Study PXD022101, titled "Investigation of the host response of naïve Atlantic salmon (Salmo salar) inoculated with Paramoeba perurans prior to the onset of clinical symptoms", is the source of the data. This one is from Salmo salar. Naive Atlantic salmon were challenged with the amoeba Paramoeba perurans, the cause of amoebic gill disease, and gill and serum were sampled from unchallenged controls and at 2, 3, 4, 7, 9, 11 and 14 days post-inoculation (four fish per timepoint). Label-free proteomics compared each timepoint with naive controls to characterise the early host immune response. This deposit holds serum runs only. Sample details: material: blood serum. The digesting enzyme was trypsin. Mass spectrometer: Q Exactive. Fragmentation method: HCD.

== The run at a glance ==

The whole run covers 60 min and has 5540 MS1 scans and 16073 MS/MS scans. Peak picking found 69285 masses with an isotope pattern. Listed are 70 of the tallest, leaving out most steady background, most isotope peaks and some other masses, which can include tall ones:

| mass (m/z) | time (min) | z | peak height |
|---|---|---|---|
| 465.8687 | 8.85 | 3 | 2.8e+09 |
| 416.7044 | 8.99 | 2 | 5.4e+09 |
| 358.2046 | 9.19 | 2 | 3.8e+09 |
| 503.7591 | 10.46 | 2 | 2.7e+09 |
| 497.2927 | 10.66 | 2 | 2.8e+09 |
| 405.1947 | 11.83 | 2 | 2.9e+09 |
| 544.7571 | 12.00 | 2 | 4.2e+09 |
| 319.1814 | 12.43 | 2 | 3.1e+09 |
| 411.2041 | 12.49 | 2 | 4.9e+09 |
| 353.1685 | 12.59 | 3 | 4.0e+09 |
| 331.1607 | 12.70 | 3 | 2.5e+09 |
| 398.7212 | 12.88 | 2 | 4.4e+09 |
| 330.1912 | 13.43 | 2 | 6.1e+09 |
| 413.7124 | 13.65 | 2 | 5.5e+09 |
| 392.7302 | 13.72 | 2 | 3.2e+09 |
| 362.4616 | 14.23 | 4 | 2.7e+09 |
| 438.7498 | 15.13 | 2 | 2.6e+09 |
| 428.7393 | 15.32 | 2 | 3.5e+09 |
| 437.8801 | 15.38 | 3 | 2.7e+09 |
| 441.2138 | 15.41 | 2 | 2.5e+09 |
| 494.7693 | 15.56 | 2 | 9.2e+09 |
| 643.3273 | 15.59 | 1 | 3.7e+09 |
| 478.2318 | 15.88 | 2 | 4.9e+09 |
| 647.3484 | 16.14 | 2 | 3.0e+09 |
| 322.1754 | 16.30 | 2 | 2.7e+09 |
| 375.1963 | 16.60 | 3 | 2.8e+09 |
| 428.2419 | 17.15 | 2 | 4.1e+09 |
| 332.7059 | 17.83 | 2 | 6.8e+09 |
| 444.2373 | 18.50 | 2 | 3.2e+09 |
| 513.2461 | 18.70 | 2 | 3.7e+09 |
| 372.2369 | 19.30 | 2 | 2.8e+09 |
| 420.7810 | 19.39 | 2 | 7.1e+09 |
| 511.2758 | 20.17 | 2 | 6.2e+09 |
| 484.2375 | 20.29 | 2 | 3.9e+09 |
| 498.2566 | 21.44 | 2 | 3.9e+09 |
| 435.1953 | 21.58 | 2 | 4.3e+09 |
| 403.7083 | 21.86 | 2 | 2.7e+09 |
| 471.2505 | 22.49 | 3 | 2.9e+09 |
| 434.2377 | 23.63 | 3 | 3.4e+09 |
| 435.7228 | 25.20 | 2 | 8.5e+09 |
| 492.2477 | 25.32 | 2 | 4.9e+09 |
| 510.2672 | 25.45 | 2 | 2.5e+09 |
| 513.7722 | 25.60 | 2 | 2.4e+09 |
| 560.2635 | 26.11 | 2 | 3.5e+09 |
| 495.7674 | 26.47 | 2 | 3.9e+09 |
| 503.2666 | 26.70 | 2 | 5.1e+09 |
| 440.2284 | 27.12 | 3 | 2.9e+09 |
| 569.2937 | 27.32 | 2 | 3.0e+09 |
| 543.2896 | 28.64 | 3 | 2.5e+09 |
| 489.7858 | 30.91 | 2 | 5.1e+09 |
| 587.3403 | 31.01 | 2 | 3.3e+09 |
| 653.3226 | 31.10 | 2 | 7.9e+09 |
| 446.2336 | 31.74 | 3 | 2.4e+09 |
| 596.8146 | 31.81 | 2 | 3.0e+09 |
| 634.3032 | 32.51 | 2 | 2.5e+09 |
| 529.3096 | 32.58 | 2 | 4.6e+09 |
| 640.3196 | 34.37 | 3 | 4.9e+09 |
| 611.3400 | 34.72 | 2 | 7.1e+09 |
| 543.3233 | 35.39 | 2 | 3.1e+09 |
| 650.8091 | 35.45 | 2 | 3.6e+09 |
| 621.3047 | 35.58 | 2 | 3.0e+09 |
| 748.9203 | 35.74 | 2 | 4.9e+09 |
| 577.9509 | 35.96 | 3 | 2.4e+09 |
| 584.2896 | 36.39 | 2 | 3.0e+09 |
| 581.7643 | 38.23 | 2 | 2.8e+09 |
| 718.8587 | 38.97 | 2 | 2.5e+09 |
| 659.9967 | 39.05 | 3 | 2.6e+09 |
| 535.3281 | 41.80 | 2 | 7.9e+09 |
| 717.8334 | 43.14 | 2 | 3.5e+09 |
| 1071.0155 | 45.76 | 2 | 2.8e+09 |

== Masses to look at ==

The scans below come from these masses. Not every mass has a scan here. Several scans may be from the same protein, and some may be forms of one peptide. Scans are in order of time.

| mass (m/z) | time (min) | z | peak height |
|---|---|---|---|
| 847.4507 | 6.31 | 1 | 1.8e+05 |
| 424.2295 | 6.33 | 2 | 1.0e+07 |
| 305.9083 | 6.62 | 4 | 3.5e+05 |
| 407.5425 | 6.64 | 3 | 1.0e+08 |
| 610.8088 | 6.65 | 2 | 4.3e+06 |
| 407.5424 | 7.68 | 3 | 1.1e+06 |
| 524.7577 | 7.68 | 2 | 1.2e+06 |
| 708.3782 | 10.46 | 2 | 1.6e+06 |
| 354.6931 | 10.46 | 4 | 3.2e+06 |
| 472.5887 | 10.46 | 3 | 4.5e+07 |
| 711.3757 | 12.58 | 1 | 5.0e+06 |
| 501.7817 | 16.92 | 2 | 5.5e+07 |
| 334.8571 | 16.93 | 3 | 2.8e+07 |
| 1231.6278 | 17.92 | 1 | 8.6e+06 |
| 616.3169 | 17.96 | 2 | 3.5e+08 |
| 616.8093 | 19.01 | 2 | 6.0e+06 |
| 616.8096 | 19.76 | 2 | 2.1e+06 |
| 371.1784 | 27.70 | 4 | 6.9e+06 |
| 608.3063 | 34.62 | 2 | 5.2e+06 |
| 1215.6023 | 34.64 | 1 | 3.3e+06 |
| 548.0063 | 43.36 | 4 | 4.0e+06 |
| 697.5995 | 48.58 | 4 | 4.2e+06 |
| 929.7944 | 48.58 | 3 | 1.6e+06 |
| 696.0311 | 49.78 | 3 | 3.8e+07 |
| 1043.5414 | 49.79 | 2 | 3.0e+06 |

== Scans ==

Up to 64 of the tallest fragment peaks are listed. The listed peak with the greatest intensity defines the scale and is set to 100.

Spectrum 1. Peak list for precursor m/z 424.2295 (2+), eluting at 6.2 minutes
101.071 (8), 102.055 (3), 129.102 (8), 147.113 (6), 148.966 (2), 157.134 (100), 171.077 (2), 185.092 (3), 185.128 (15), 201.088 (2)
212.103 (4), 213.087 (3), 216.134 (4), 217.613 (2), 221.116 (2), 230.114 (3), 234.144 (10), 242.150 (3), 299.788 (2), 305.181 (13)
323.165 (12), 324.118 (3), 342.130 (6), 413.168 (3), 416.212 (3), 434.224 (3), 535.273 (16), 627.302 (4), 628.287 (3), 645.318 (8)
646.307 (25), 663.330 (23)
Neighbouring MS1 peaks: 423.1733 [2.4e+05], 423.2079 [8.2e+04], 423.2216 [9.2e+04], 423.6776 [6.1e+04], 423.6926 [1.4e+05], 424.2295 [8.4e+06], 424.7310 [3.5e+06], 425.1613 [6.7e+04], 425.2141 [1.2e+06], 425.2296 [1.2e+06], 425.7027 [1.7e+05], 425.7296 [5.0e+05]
Best hit: AIQTEASK (confident)
Source protein: Leucine-rich repeat-containing protein DDB_G0290503 isoform X1 (LOC106569441, A0ABM3CUI0)
Assigned peaks:
- y1, 147.11
- y2, 234.14
- y3, 305.18
- y4, 434.22
- y4++, 217.61
- y5, 535.27
- y6, 663.33
- b2, 185.13
- y1-H2O, 129.10
- y2-H2O, 216.13
- y4-H2O, 416.21
- y6-H2O, 645.32
- y6-NH3, 646.31
- y6-H2O++, 323.17
- a2, 157.13
- internal EA, 201.09
- internal QT-H2O, 212.10
- internal QT, 230.11
- internal IQ, 242.15
- imm Q, 101.07
- imm E, 102.06

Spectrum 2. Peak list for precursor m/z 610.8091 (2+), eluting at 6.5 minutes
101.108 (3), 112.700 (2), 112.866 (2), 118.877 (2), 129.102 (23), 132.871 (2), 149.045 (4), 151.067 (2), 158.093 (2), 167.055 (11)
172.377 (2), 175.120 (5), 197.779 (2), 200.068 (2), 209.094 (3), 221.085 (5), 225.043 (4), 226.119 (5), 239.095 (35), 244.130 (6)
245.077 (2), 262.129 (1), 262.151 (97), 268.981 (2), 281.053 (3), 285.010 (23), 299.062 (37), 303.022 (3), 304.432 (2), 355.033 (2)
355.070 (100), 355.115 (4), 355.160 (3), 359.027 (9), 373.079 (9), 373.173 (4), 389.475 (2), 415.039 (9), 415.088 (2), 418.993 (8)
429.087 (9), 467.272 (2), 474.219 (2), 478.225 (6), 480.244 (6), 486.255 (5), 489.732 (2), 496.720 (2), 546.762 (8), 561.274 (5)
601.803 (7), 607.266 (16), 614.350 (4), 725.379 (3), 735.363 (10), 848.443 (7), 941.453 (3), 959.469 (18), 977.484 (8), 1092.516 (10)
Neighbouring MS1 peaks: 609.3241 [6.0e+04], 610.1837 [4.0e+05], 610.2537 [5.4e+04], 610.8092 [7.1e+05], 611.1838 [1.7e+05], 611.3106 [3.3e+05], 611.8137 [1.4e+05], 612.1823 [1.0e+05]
Best hit: KDELKETDSR (confident)
Source protein: Leucine-rich repeat-containing protein DDB_G0290503 isoform X1 (LOC106569441, A0ABM3CUI0)
Assigned peaks:
- y1, 175.12
- y2, 262.15
- y4, 478.23
- y5, 607.27
- y6, 735.36
- y7, 848.44
- y8, 977.48
- y9, 1092.52
- y9++, 546.76
- b2, 244.13
- b3, 373.17
- b4, 486.26
- b5, 614.35
- b8, 959.47
- y1-NH3, 158.09
- b2-H2O, 226.12
- b3-H2O, 355.16
- b6-H2O, 725.38
- b8-H2O, 941.45
- a1, 101.11
- p-H2O++, 601.80
- internal DE, 245.08
- internal KETD, 474.22

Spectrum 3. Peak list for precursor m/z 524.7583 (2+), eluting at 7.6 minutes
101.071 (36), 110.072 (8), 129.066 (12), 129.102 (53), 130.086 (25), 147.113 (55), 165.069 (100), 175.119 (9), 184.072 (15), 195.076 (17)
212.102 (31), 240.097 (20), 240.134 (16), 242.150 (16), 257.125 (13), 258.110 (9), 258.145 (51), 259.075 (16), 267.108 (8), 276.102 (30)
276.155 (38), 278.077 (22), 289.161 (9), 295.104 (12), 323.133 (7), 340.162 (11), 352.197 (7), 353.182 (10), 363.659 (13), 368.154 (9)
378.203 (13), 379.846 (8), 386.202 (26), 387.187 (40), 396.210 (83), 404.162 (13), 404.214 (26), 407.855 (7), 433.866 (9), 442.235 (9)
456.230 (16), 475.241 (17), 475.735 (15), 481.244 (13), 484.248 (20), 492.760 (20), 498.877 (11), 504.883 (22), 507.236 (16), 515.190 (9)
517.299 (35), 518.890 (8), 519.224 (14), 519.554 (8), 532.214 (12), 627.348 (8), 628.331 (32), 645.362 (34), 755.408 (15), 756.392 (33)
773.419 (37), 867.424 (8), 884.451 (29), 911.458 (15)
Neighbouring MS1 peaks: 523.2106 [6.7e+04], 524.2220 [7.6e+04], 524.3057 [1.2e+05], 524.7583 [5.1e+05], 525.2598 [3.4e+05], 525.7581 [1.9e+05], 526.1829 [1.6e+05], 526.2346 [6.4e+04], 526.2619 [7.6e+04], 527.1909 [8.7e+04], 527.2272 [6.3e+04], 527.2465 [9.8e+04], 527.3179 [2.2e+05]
Best hit: M(+15.99)QQQLQEK (confident)
Source protein: Leucine-rich repeat-containing protein DDB_G0290503 isoform X1 (LOC106569441, A0ABM3CUI0)
Assigned peaks:
- y1, 147.11
- y2, 276.16
- y3, 404.21
- y4, 517.30
- y5, 645.36
- y6, 773.42
- b2, 276.10
- b3, 404.16
- b4, 532.21
- y1-H2O, 129.10
- y1-NH3, 130.09
- y2-H2O, 258.15
- y3-H2O, 386.20
- y3-NH3, 387.19
- y5-H2O, 627.35
- y5-NH3, 628.33
- y6-H2O, 755.41
- y6-NH3, 756.39
- y6-H2O++, 378.20
- y7-NH3, 884.45
- y7-H2O++, 442.24
- b2-CH4SO, 212.10
- b2-NH3, 259.08
- b3-CH4SO, 340.16
- b4-NH3, 515.19
- p-CH4SO++, 492.76
- internal QE-H2O, 240.10
- internal QL, 242.15
- internal QQ, 257.13
- internal QE, 258.11
- imm Q, 101.07

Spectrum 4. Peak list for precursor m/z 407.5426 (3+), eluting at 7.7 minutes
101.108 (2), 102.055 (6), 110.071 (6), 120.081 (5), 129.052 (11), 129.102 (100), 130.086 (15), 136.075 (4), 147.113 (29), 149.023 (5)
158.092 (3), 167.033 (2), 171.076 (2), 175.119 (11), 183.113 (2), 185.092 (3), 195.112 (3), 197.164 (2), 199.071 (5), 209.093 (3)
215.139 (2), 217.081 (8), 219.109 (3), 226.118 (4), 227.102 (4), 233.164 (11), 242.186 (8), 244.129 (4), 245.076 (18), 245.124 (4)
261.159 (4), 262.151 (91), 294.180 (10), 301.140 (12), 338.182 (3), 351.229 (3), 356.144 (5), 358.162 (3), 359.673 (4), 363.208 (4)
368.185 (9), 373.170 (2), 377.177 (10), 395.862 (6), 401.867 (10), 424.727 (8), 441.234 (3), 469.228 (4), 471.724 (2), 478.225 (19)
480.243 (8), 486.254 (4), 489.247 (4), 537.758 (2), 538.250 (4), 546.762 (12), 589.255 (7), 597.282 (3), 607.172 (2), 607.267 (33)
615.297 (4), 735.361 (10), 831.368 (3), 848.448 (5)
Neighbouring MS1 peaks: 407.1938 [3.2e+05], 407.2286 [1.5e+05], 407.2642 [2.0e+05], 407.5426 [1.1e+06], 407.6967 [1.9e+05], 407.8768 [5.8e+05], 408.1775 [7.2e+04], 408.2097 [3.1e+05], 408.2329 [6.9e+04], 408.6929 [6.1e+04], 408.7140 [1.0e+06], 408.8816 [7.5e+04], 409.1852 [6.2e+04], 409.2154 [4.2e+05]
Same neutral mass as scan 2, at another charge. The peaks in common include that scan's b4, y1, y2, y4, y5, y6, y7 and y9++.
Best hit: KDELKETDSR (confident)
Source protein: Leucine-rich repeat-containing protein DDB_G0290503 isoform X1 (LOC106569441, A0ABM3CUI0)
Assigned peaks:
- y1, 175.12
- y2, 262.15
- y3, 377.18
- y4, 478.23
- y5, 607.27
- y6, 735.36
- y6++, 368.19
- y7, 848.45
- y7++, 424.73
- y8++, 489.25
- y9++, 546.76
- b2, 244.13
- b3, 373.17
- b4, 486.25
- y1-NH3, 158.09
- y2-NH3, 245.12
- y5-H2O, 589.26
- y6-NH3++, 359.67
- y9-H2O++, 537.76
- y9-NH3++, 538.25
- b2-H2O, 226.12
- b2-NH3, 227.10
- b3-NH3, 356.14
- b4-NH3, 469.23
- b8-NH3++, 471.72
- a1, 101.11
- p-NH3+++, 401.87
- internal TD-H2O, 199.07
- internal TD, 217.08
- internal LK, 242.19
- internal DE, 245.08
- internal DEL, 358.16
- imm E, 102.06

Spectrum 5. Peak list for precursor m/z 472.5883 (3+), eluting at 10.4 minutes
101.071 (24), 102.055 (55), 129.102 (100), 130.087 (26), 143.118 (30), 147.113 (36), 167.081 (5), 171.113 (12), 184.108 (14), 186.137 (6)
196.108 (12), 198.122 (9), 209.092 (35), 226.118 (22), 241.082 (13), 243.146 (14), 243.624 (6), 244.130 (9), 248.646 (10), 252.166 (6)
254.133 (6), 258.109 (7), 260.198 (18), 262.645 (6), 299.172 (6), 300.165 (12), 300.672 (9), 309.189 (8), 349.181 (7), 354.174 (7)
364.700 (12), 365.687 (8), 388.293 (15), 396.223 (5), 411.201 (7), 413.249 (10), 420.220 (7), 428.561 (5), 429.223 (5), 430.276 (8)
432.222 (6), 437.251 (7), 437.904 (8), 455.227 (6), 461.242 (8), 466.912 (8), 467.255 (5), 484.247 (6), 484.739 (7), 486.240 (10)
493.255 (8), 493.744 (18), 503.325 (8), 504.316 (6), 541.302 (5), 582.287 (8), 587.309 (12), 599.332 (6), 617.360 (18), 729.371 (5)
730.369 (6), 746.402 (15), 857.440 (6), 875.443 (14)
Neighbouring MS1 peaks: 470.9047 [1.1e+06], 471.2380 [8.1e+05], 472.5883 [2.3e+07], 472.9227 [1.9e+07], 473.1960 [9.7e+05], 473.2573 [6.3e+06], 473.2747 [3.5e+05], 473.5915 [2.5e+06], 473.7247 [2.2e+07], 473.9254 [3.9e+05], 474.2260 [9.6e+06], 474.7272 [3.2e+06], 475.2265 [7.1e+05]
Best hit: NKGLQEENDKLK (confident)
Source protein: Leucine-rich repeat-containing protein DDB_G0290503 isoform X1 (LOC106569441, A0ABM3CUI0)
Assigned peaks:
- y1, 147.11
- y2, 260.20
- y3, 388.29
- y4, 503.33
- y4++, 252.17
- y5, 617.36
- y5++, 309.19
- y6, 746.40
- y7, 875.44
- y10++, 587.31
- b2, 243.15
- b3, 300.17
- b4, 413.25
- b5, 541.30
- y1-H2O, 129.10
- y1-NH3, 130.09
- y3-NH3++, 186.14
- y5-NH3++, 300.67
- y6-NH3, 729.37
- y6-H2O++, 364.70
- y7-H2O, 857.44
- y7-H2O++, 429.22
- y8-H2O++, 493.26
- y8-NH3++, 493.74
- b2-NH3, 226.12
- b4-NH3, 396.22
- b4-H2O++, 198.12
- b5-NH3++, 262.65
- p-NH3+++, 466.91
- internal GL-CO, 143.12
- internal GL, 171.11
- internal DK, 244.13
- internal QE, 258.11
- internal GLQ, 299.17
- imm Q, 101.07
- imm E, 102.06

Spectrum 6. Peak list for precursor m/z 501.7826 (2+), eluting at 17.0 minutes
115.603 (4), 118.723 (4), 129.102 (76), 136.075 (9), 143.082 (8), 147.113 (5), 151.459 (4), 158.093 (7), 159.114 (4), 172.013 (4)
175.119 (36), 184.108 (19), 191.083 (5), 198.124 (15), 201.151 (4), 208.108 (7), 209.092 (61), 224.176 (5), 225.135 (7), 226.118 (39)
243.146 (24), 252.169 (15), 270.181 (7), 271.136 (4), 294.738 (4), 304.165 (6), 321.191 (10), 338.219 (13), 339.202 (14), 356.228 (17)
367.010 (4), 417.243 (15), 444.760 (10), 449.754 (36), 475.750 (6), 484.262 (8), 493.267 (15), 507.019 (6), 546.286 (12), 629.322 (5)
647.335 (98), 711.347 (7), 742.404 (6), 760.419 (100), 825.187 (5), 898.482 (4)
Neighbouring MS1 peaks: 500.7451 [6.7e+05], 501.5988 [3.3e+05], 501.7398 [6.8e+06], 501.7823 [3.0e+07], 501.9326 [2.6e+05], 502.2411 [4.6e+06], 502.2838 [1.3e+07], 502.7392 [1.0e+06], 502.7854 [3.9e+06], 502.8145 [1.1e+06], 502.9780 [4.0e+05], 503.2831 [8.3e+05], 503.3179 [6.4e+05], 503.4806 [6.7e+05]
Best hit: NKLTELER (confident)
Source protein: Leucine-rich repeat-containing protein DDB_G0290503 isoform X1 (LOC106569441, A0ABM3CUI0)
Assigned peaks:
- y1, 175.12
- y2, 304.17
- y3, 417.24
- y4, 546.29
- y5, 647.34
- y6, 760.42
- y7++, 444.76
- b2, 243.15
- b3, 356.23
- y1-NH3, 158.09
- y5-H2O, 629.32
- y6-H2O, 742.40
- b2-H2O, 225.14
- b2-NH3, 226.12
- b3-H2O, 338.22
- b3-NH3, 339.20
- p-NH3++, 493.27

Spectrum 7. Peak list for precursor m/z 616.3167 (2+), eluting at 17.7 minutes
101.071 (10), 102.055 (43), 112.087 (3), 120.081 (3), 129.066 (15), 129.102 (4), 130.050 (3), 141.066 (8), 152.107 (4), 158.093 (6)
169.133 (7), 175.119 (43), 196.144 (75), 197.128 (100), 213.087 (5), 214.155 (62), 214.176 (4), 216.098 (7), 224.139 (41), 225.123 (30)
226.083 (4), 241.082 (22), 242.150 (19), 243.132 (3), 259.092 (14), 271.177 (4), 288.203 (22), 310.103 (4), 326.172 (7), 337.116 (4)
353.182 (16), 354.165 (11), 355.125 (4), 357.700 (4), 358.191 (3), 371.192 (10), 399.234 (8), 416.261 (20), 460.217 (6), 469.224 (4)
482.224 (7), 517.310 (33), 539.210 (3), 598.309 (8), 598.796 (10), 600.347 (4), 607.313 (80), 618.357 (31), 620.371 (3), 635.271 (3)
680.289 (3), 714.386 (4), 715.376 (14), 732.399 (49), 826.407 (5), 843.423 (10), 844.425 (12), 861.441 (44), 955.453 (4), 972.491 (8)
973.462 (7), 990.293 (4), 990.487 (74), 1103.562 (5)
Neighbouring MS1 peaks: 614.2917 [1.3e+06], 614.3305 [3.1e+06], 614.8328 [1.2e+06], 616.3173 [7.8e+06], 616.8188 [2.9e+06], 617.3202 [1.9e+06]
Best hit: QLEENTTQLR (confident)
Source protein: Leucine-rich repeat-containing protein DDB_G0290503 isoform X1 (LOC106569441, A0ABM3CUI0)
Assigned peaks:
- y1, 175.12
- y2, 288.20
- y3, 416.26
- y4, 517.31
- y5, 618.36
- y6, 732.40
- y7, 861.44
- y8, 990.49
- y9, 1103.56
- b2, 242.15
- b3, 371.19
- y1-NH3, 158.09
- y2-NH3, 271.18
- y3-NH3, 399.23
- y5-H2O, 600.35
- y6-H2O, 714.39
- y6-NH3, 715.38
- y6-H2O++, 357.70
- y6-NH3++, 358.19
- y8-NH3, 973.46
- b2-H2O, 224.14
- b2-NH3, 225.12
- b3-H2O, 353.18
- b3-NH3, 354.17
- b4-H2O, 482.22
- a1, 101.07
- a2, 214.16
- p-H2O++, 607.31
- internal NT, 216.10
- internal EE-H2O, 241.08
- internal LE, 243.13
- internal EE, 259.09
- imm E, 102.06
- imm R-NH3, 112.09

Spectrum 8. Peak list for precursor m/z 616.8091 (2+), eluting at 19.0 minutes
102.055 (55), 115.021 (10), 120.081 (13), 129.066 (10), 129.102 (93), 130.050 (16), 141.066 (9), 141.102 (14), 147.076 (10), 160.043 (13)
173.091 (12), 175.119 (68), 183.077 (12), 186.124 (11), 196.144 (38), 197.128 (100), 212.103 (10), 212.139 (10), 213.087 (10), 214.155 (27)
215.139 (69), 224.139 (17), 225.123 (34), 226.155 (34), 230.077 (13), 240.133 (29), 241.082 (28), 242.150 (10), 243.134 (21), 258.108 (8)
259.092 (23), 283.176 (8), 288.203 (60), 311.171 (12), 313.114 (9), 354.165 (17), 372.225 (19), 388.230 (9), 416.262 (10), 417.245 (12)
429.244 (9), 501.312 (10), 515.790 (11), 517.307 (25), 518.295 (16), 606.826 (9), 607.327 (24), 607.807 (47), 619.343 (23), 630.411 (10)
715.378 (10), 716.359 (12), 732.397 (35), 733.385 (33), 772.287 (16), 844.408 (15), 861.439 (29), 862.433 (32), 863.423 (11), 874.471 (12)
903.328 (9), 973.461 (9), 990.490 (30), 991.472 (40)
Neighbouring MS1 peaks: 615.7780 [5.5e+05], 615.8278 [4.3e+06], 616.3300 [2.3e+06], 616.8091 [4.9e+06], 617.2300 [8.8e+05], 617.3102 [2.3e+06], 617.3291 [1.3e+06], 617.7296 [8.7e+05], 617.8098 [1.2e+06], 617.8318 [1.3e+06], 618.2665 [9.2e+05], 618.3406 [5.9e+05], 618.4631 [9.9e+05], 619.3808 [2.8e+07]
Compared with scan 7, this peptide measures about 0.98 Da heavier. The peaks in common include scan 7's b2, y1 and y2. Moved by the same mass: that scan's y3 to 417.25, y4 to 518.30, y5 to 619.34, y6 to 733.39, y7 to 862.43.
Best hit: QLEENTTQ(+0.98)LR (probable)
Source protein: Leucine-rich repeat-containing protein DDB_G0290503 isoform X1 (LOC106569441, A0ABM3CUI0)
Assigned peaks:
- y1, 175.12
- y2, 288.20
- y3, 417.25
- y4, 518.30
- y5, 619.34
- y6, 733.39
- y7, 862.43
- y8, 991.47
- b2, 242.15
- y6-H2O, 715.38
- y6-NH3, 716.36
- y7-H2O, 844.41
- y8-H2O, 973.46
- b2-H2O, 224.14
- b2-NH3, 225.12
- b3-NH3, 354.17
- a2, 214.16
- p-H2O++, 607.81
- imm E, 102.06

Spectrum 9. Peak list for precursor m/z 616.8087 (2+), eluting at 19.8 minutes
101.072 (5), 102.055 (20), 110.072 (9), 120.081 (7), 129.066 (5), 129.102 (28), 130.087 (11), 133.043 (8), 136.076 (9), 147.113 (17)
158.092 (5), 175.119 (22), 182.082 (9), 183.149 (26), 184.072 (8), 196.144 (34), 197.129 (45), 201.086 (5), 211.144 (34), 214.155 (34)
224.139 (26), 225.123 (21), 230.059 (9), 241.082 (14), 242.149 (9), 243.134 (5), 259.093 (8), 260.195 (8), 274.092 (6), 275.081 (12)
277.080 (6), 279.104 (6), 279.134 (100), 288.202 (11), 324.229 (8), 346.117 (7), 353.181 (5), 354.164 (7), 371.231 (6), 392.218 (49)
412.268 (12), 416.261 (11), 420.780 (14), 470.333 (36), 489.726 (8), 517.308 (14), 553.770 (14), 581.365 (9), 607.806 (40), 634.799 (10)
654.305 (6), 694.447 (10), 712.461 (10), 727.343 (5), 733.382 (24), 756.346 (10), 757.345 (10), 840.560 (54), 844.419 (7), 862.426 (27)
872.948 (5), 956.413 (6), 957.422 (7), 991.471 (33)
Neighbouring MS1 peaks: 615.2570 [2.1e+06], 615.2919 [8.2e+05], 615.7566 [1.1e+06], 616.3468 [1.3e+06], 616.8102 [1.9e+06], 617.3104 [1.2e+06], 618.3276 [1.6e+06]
Same precursor as scan 8. A modification may sit on another residue here, which would move the fragments between the two sites. Recurring here: that scan's b2, y1, y2, y6, y7 and y8.
Best hit: QLEEN(+0.98)TTQLR (confident)
Source protein: Leucine-rich repeat-containing protein DDB_G0290503 isoform X1 (LOC106569441, A0ABM3CUI0)
Assigned peaks:
- y1, 175.12
- y2, 288.20
- y3, 416.26
- y4, 517.31
- y6, 733.38
- y7, 862.43
- y8, 991.47
- b2, 242.15
- y1-NH3, 158.09
- y7-H2O, 844.42
- b2-H2O, 224.14
- b2-NH3, 225.12
- b3-H2O, 353.18
- b3-NH3, 354.16
- a1, 101.07
- a2, 214.16
- p-H2O++, 607.81
- imm E, 102.06

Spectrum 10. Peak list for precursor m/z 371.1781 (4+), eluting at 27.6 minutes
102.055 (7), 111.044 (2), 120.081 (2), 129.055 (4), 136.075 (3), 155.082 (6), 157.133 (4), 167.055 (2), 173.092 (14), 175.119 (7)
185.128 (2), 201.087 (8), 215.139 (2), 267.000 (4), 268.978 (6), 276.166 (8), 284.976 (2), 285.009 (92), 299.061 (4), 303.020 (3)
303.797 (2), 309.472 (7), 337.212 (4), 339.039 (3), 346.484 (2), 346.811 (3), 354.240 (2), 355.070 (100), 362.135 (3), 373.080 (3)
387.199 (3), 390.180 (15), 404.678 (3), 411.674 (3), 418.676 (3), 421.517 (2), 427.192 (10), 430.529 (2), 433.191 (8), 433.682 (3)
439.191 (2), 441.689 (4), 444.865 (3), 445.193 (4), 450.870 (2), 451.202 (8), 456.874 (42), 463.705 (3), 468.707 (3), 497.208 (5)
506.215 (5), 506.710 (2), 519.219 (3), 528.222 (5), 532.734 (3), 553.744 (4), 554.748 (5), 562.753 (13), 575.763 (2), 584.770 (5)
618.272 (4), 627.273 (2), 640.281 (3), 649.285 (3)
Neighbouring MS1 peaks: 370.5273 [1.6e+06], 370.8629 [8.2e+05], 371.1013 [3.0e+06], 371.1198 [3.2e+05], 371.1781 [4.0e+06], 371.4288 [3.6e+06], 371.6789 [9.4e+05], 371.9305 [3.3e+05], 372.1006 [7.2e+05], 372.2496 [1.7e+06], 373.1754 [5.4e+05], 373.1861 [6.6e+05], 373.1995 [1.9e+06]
Best hit: IAELENQLQETR with a calcium ion in place of two protons (+37.947 Da); the site is not settled (unlikely)
Source protein: Leucine-rich repeat-containing protein DDB_G0290503 isoform X1 (LOC106569441, A0ABM3CUI0), if the peptide is right
Assigned peaks:
- y1, 175.12
- y2, 276.17
- y8++, 528.22
- y9++, 584.77
- y10++, 649.29
- b2, 185.13
- y3-H2O, 387.20
- y8-H2O++, 519.22
- y9-H2O++, 575.76
- y10-H2O++, 640.28
- a2, 157.13
- imm E, 102.06

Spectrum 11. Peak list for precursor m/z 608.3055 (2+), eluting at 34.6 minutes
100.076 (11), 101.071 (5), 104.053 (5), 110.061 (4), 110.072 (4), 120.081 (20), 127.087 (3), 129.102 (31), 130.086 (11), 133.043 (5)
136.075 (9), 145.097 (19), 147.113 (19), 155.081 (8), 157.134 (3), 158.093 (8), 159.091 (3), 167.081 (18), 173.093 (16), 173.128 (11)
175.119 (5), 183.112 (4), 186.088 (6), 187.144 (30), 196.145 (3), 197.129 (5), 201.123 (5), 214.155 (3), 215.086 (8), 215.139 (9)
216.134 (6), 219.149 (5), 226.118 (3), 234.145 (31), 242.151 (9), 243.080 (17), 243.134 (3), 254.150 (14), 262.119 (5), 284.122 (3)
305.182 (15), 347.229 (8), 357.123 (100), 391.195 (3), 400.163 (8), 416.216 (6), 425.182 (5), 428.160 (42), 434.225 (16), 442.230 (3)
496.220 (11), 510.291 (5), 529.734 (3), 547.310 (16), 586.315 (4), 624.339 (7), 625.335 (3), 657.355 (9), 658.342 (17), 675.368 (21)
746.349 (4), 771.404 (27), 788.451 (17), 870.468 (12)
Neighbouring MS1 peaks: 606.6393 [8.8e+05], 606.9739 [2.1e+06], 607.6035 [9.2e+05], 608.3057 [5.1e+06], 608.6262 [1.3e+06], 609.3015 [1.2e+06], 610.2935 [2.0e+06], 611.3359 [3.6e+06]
Best hit: (-17.03)-QMNAIQIEASK (confident)
Source protein: Leucine-rich repeat-containing protein DDB_G0290503 isoform X1 (LOC106569441, A0ABM3CUI0)
Assigned peaks:
- y1, 147.11
- y2, 234.15
- y3, 305.18
- y4, 434.23
- y5, 547.31
- y6, 675.37
- y7, 788.45
- b2, 243.08
- b3, 357.12
- b4, 428.16
- y1-H2O, 129.10
- y1-NH3, 130.09
- y2-H2O, 216.13
- y4-H2O, 416.22
- y6-H2O, 657.36
- y6-NH3, 658.34
- a2, 215.09
- a4, 400.16
- internal NA-CO, 158.09
- internal NA, 186.09
- internal IQ-CO, 214.16
- internal IE-CO, 215.14
- internal IQ, 242.15
- internal IE, 243.13
- internal QIEA, 442.23
- imm Q, 101.07
- imm M, 104.05

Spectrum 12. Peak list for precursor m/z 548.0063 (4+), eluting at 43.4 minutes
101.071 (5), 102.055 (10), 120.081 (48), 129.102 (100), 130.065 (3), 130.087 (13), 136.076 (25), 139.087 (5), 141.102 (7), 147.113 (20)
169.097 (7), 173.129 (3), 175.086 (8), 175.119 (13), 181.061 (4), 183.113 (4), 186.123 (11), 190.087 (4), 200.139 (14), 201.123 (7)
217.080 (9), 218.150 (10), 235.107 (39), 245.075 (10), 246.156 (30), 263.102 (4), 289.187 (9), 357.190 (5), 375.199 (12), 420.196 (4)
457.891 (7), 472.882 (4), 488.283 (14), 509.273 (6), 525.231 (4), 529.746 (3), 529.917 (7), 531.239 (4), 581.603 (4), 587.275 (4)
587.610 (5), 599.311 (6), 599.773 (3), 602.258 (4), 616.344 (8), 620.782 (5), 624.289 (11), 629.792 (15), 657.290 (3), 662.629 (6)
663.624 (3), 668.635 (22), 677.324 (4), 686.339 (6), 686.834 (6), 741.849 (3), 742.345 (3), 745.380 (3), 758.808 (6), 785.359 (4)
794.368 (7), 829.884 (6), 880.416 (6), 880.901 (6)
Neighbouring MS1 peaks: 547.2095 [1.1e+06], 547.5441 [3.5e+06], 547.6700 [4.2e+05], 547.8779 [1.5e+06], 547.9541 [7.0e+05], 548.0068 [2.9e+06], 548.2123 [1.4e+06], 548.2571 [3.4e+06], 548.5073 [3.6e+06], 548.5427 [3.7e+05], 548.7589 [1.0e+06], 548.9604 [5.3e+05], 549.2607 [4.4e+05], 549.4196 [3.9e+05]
Best hit: none found

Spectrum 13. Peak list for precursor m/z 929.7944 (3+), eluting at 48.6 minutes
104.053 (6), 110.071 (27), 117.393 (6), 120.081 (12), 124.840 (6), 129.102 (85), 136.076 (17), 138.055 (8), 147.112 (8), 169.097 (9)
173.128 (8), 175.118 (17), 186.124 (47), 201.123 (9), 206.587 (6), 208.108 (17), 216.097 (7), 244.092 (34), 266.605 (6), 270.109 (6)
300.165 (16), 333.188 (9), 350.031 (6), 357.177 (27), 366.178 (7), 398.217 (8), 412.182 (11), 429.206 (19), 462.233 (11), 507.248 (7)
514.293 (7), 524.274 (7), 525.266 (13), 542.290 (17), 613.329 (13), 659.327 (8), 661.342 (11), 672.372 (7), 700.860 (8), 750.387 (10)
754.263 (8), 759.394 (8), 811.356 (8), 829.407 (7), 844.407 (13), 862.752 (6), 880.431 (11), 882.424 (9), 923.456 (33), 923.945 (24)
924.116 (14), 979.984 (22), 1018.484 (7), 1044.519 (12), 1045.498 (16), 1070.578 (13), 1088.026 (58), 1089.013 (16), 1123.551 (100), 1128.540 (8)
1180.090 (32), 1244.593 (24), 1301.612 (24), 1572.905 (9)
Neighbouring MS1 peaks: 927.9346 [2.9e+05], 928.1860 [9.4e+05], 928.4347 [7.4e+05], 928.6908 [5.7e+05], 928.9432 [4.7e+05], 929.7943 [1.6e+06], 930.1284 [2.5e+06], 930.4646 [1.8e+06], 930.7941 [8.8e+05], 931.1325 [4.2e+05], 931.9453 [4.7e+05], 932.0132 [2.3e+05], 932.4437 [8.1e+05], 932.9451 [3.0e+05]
Best hit: GKNEIASEISALQEQLEAREEESAR (confident)
Source protein: Leucine-rich repeat-containing protein DDB_G0290503 isoform X1 (LOC106569441, A0ABM3CUI0)
Assigned peaks:
- y1, 175.12
- y3, 333.19
- y4, 462.23
- y11++, 659.33
- y14++, 844.41
- y16++, 923.46
- y17++, 979.98
- y18++, 1044.52
- y19++, 1088.03
- y20++, 1123.55
- y21++, 1180.09
- y22++, 1244.59
- y23++, 1301.61
- b2, 186.12
- b3, 300.17
- b4, 429.21
- b5, 542.29
- b6, 613.33
- b8, 829.41
- b2-NH3, 169.10
- b4-NH3, 412.18
- b5-H2O, 524.27
- b5-NH3, 525.27
- a5, 514.29
- p-NH3+++, 924.12
- internal IS-CO, 173.13
- internal IS, 201.12
- internal NE-CO, 216.10
- internal NE, 244.09
- internal NEI, 357.18

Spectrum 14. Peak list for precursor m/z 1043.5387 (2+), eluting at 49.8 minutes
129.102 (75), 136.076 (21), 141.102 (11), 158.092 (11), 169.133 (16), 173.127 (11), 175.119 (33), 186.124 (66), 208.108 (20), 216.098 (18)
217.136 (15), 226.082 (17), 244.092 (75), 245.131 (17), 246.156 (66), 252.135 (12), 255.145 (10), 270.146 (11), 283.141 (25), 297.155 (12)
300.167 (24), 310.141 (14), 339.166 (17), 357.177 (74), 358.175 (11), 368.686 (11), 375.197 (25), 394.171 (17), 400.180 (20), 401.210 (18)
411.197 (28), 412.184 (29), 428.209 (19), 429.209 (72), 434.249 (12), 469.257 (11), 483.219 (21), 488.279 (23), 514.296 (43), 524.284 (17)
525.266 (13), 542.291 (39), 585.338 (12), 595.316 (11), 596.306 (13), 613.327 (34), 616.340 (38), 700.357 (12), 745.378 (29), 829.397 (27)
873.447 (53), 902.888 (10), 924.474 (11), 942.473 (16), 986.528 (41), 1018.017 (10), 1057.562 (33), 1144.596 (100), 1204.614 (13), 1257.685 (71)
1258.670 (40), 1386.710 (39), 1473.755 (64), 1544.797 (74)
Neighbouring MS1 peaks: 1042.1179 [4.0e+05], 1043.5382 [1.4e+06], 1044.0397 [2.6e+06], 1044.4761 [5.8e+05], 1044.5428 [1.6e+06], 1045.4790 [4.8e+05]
Relative to scan 13, this peptide measures about 701.30 Da lighter. Shared peaks include that scan's b2, b3, b4, b5, b6, b8 and y1.
Best hit: GKNEIASEISALQEQLEAR (confident)
Source protein: Leucine-rich repeat-containing protein DDB_G0290503 isoform X1 (LOC106569441, A0ABM3CUI0)
Assigned peaks:
- y1, 175.12
- y2, 246.16
- y3, 375.20
- y4, 488.28
- y5, 616.34
- y6, 745.38
- y7, 873.45
- y8, 986.53
- y9, 1057.56
- y10, 1144.60
- y11, 1257.69
- y12, 1386.71
- y13, 1473.76
- y14, 1544.80
- b2, 186.12
- b3, 300.17
- b4, 429.21
- b5, 542.29
- b6, 613.33
- b7, 700.36
- b8, 829.40
- b9, 942.47
- y1-NH3, 158.09
- y3-NH3, 358.18
- b3-NH3, 283.14
- b4-H2O, 411.20
- b4-NH3, 412.18
- b5-H2O, 524.28
- b5-NH3, 525.27
- b6-H2O, 595.32
- b6-NH3, 596.31
- b9-H2O, 924.47
- a4, 401.21
- a5, 514.30
- a6, 585.34
- internal NE-CO, 216.10
- internal NE-H2O, 226.08
- internal NE, 244.09
- internal NEI-H2O, 339.17
- internal NEI, 357.18

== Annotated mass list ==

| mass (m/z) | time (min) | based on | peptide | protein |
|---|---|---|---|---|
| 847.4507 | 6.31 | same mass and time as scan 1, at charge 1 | AIQTEASK | Leucine-rich repeat-containing protein DDB_G0290503 isoform X1 (A0ABM3CUI0) |
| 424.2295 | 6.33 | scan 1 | AIQTEASK | Leucine-rich repeat-containing protein DDB_G0290503 isoform X1 (A0ABM3CUI0) |
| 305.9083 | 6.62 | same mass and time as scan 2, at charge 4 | KDELKETDSR | Leucine-rich repeat-containing protein DDB_G0290503 isoform X1 (A0ABM3CUI0) |
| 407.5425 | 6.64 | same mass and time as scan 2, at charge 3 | KDELKETDSR | Leucine-rich repeat-containing protein DDB_G0290503 isoform X1 (A0ABM3CUI0) |
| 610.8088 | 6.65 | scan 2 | KDELKETDSR | Leucine-rich repeat-containing protein DDB_G0290503 isoform X1 (A0ABM3CUI0) |
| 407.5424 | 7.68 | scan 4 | KDELKETDSR | Leucine-rich repeat-containing protein DDB_G0290503 isoform X1 (A0ABM3CUI0) |
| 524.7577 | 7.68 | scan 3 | M(+15.99)QQQLQEK | Leucine-rich repeat-containing protein DDB_G0290503 isoform X1 (A0ABM3CUI0) |
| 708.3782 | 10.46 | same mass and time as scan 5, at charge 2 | NKGLQEENDKLK | Leucine-rich repeat-containing protein DDB_G0290503 isoform X1 (A0ABM3CUI0) |
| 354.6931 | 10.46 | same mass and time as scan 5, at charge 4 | NKGLQEENDKLK | Leucine-rich repeat-containing protein DDB_G0290503 isoform X1 (A0ABM3CUI0) |
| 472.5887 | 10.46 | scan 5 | NKGLQEENDKLK | Leucine-rich repeat-containing protein DDB_G0290503 isoform X1 (A0ABM3CUI0) |
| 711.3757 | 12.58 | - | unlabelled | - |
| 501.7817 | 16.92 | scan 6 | NKLTELER | Leucine-rich repeat-containing protein DDB_G0290503 isoform X1 (A0ABM3CUI0) |
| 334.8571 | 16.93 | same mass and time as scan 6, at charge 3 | NKLTELER | Leucine-rich repeat-containing protein DDB_G0290503 isoform X1 (A0ABM3CUI0) |
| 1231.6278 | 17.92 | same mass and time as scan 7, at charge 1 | QLEENTTQLR | Leucine-rich repeat-containing protein DDB_G0290503 isoform X1 (A0ABM3CUI0) |
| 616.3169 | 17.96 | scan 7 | QLEENTTQLR | Leucine-rich repeat-containing protein DDB_G0290503 isoform X1 (A0ABM3CUI0) |
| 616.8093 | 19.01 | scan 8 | QLEENTTQ(+0.98)LR | Leucine-rich repeat-containing protein DDB_G0290503 isoform X1 (A0ABM3CUI0) |
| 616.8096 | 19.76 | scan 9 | QLEEN(+0.98)TTQLR | Leucine-rich repeat-containing protein DDB_G0290503 isoform X1 (A0ABM3CUI0) |
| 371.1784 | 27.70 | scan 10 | IAELENQLQETR with a calcium ion in place of two protons (+37.947 Da); the site is not settled (only a guess) | Leucine-rich repeat-containing protein DDB_G0290503 isoform X1 (A0ABM3CUI0), if the peptide is right |
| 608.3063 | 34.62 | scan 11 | (-17.03)-QMNAIQIEASK | Leucine-rich repeat-containing protein DDB_G0290503 isoform X1 (A0ABM3CUI0) |
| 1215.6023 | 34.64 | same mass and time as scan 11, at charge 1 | (-17.03)-QMNAIQIEASK | Leucine-rich repeat-containing protein DDB_G0290503 isoform X1 (A0ABM3CUI0) |
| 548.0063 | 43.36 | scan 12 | unlabelled | - |
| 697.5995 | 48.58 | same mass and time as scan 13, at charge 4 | GKNEIASEISALQEQLEAREEESAR | Leucine-rich repeat-containing protein DDB_G0290503 isoform X1 (A0ABM3CUI0) |
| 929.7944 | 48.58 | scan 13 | GKNEIASEISALQEQLEAREEESAR | Leucine-rich repeat-containing protein DDB_G0290503 isoform X1 (A0ABM3CUI0) |
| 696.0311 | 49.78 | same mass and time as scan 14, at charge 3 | GKNEIASEISALQEQLEAR | Leucine-rich repeat-containing protein DDB_G0290503 isoform X1 (A0ABM3CUI0) |
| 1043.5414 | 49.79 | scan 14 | GKNEIASEISALQEQLEAR | Leucine-rich repeat-containing protein DDB_G0290503 isoform X1 (A0ABM3CUI0) |

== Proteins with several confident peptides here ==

- Scans 1, 2, 3, 4, 5, 6, 7, 8, 9, 11, 13 and 14: 9 peptides of Leucine-rich repeat-containing protein DDB_G0290503 isoform X1 (LOC106569441, A0ABM3CUI0). These scans cover residues 955-964, 977-984, 1010-1019, 1049-1073, 1359-1369, 2004-2011, 2079-2086 and 2111-2122 of its 2322 residues. Scan 10 may belong here too.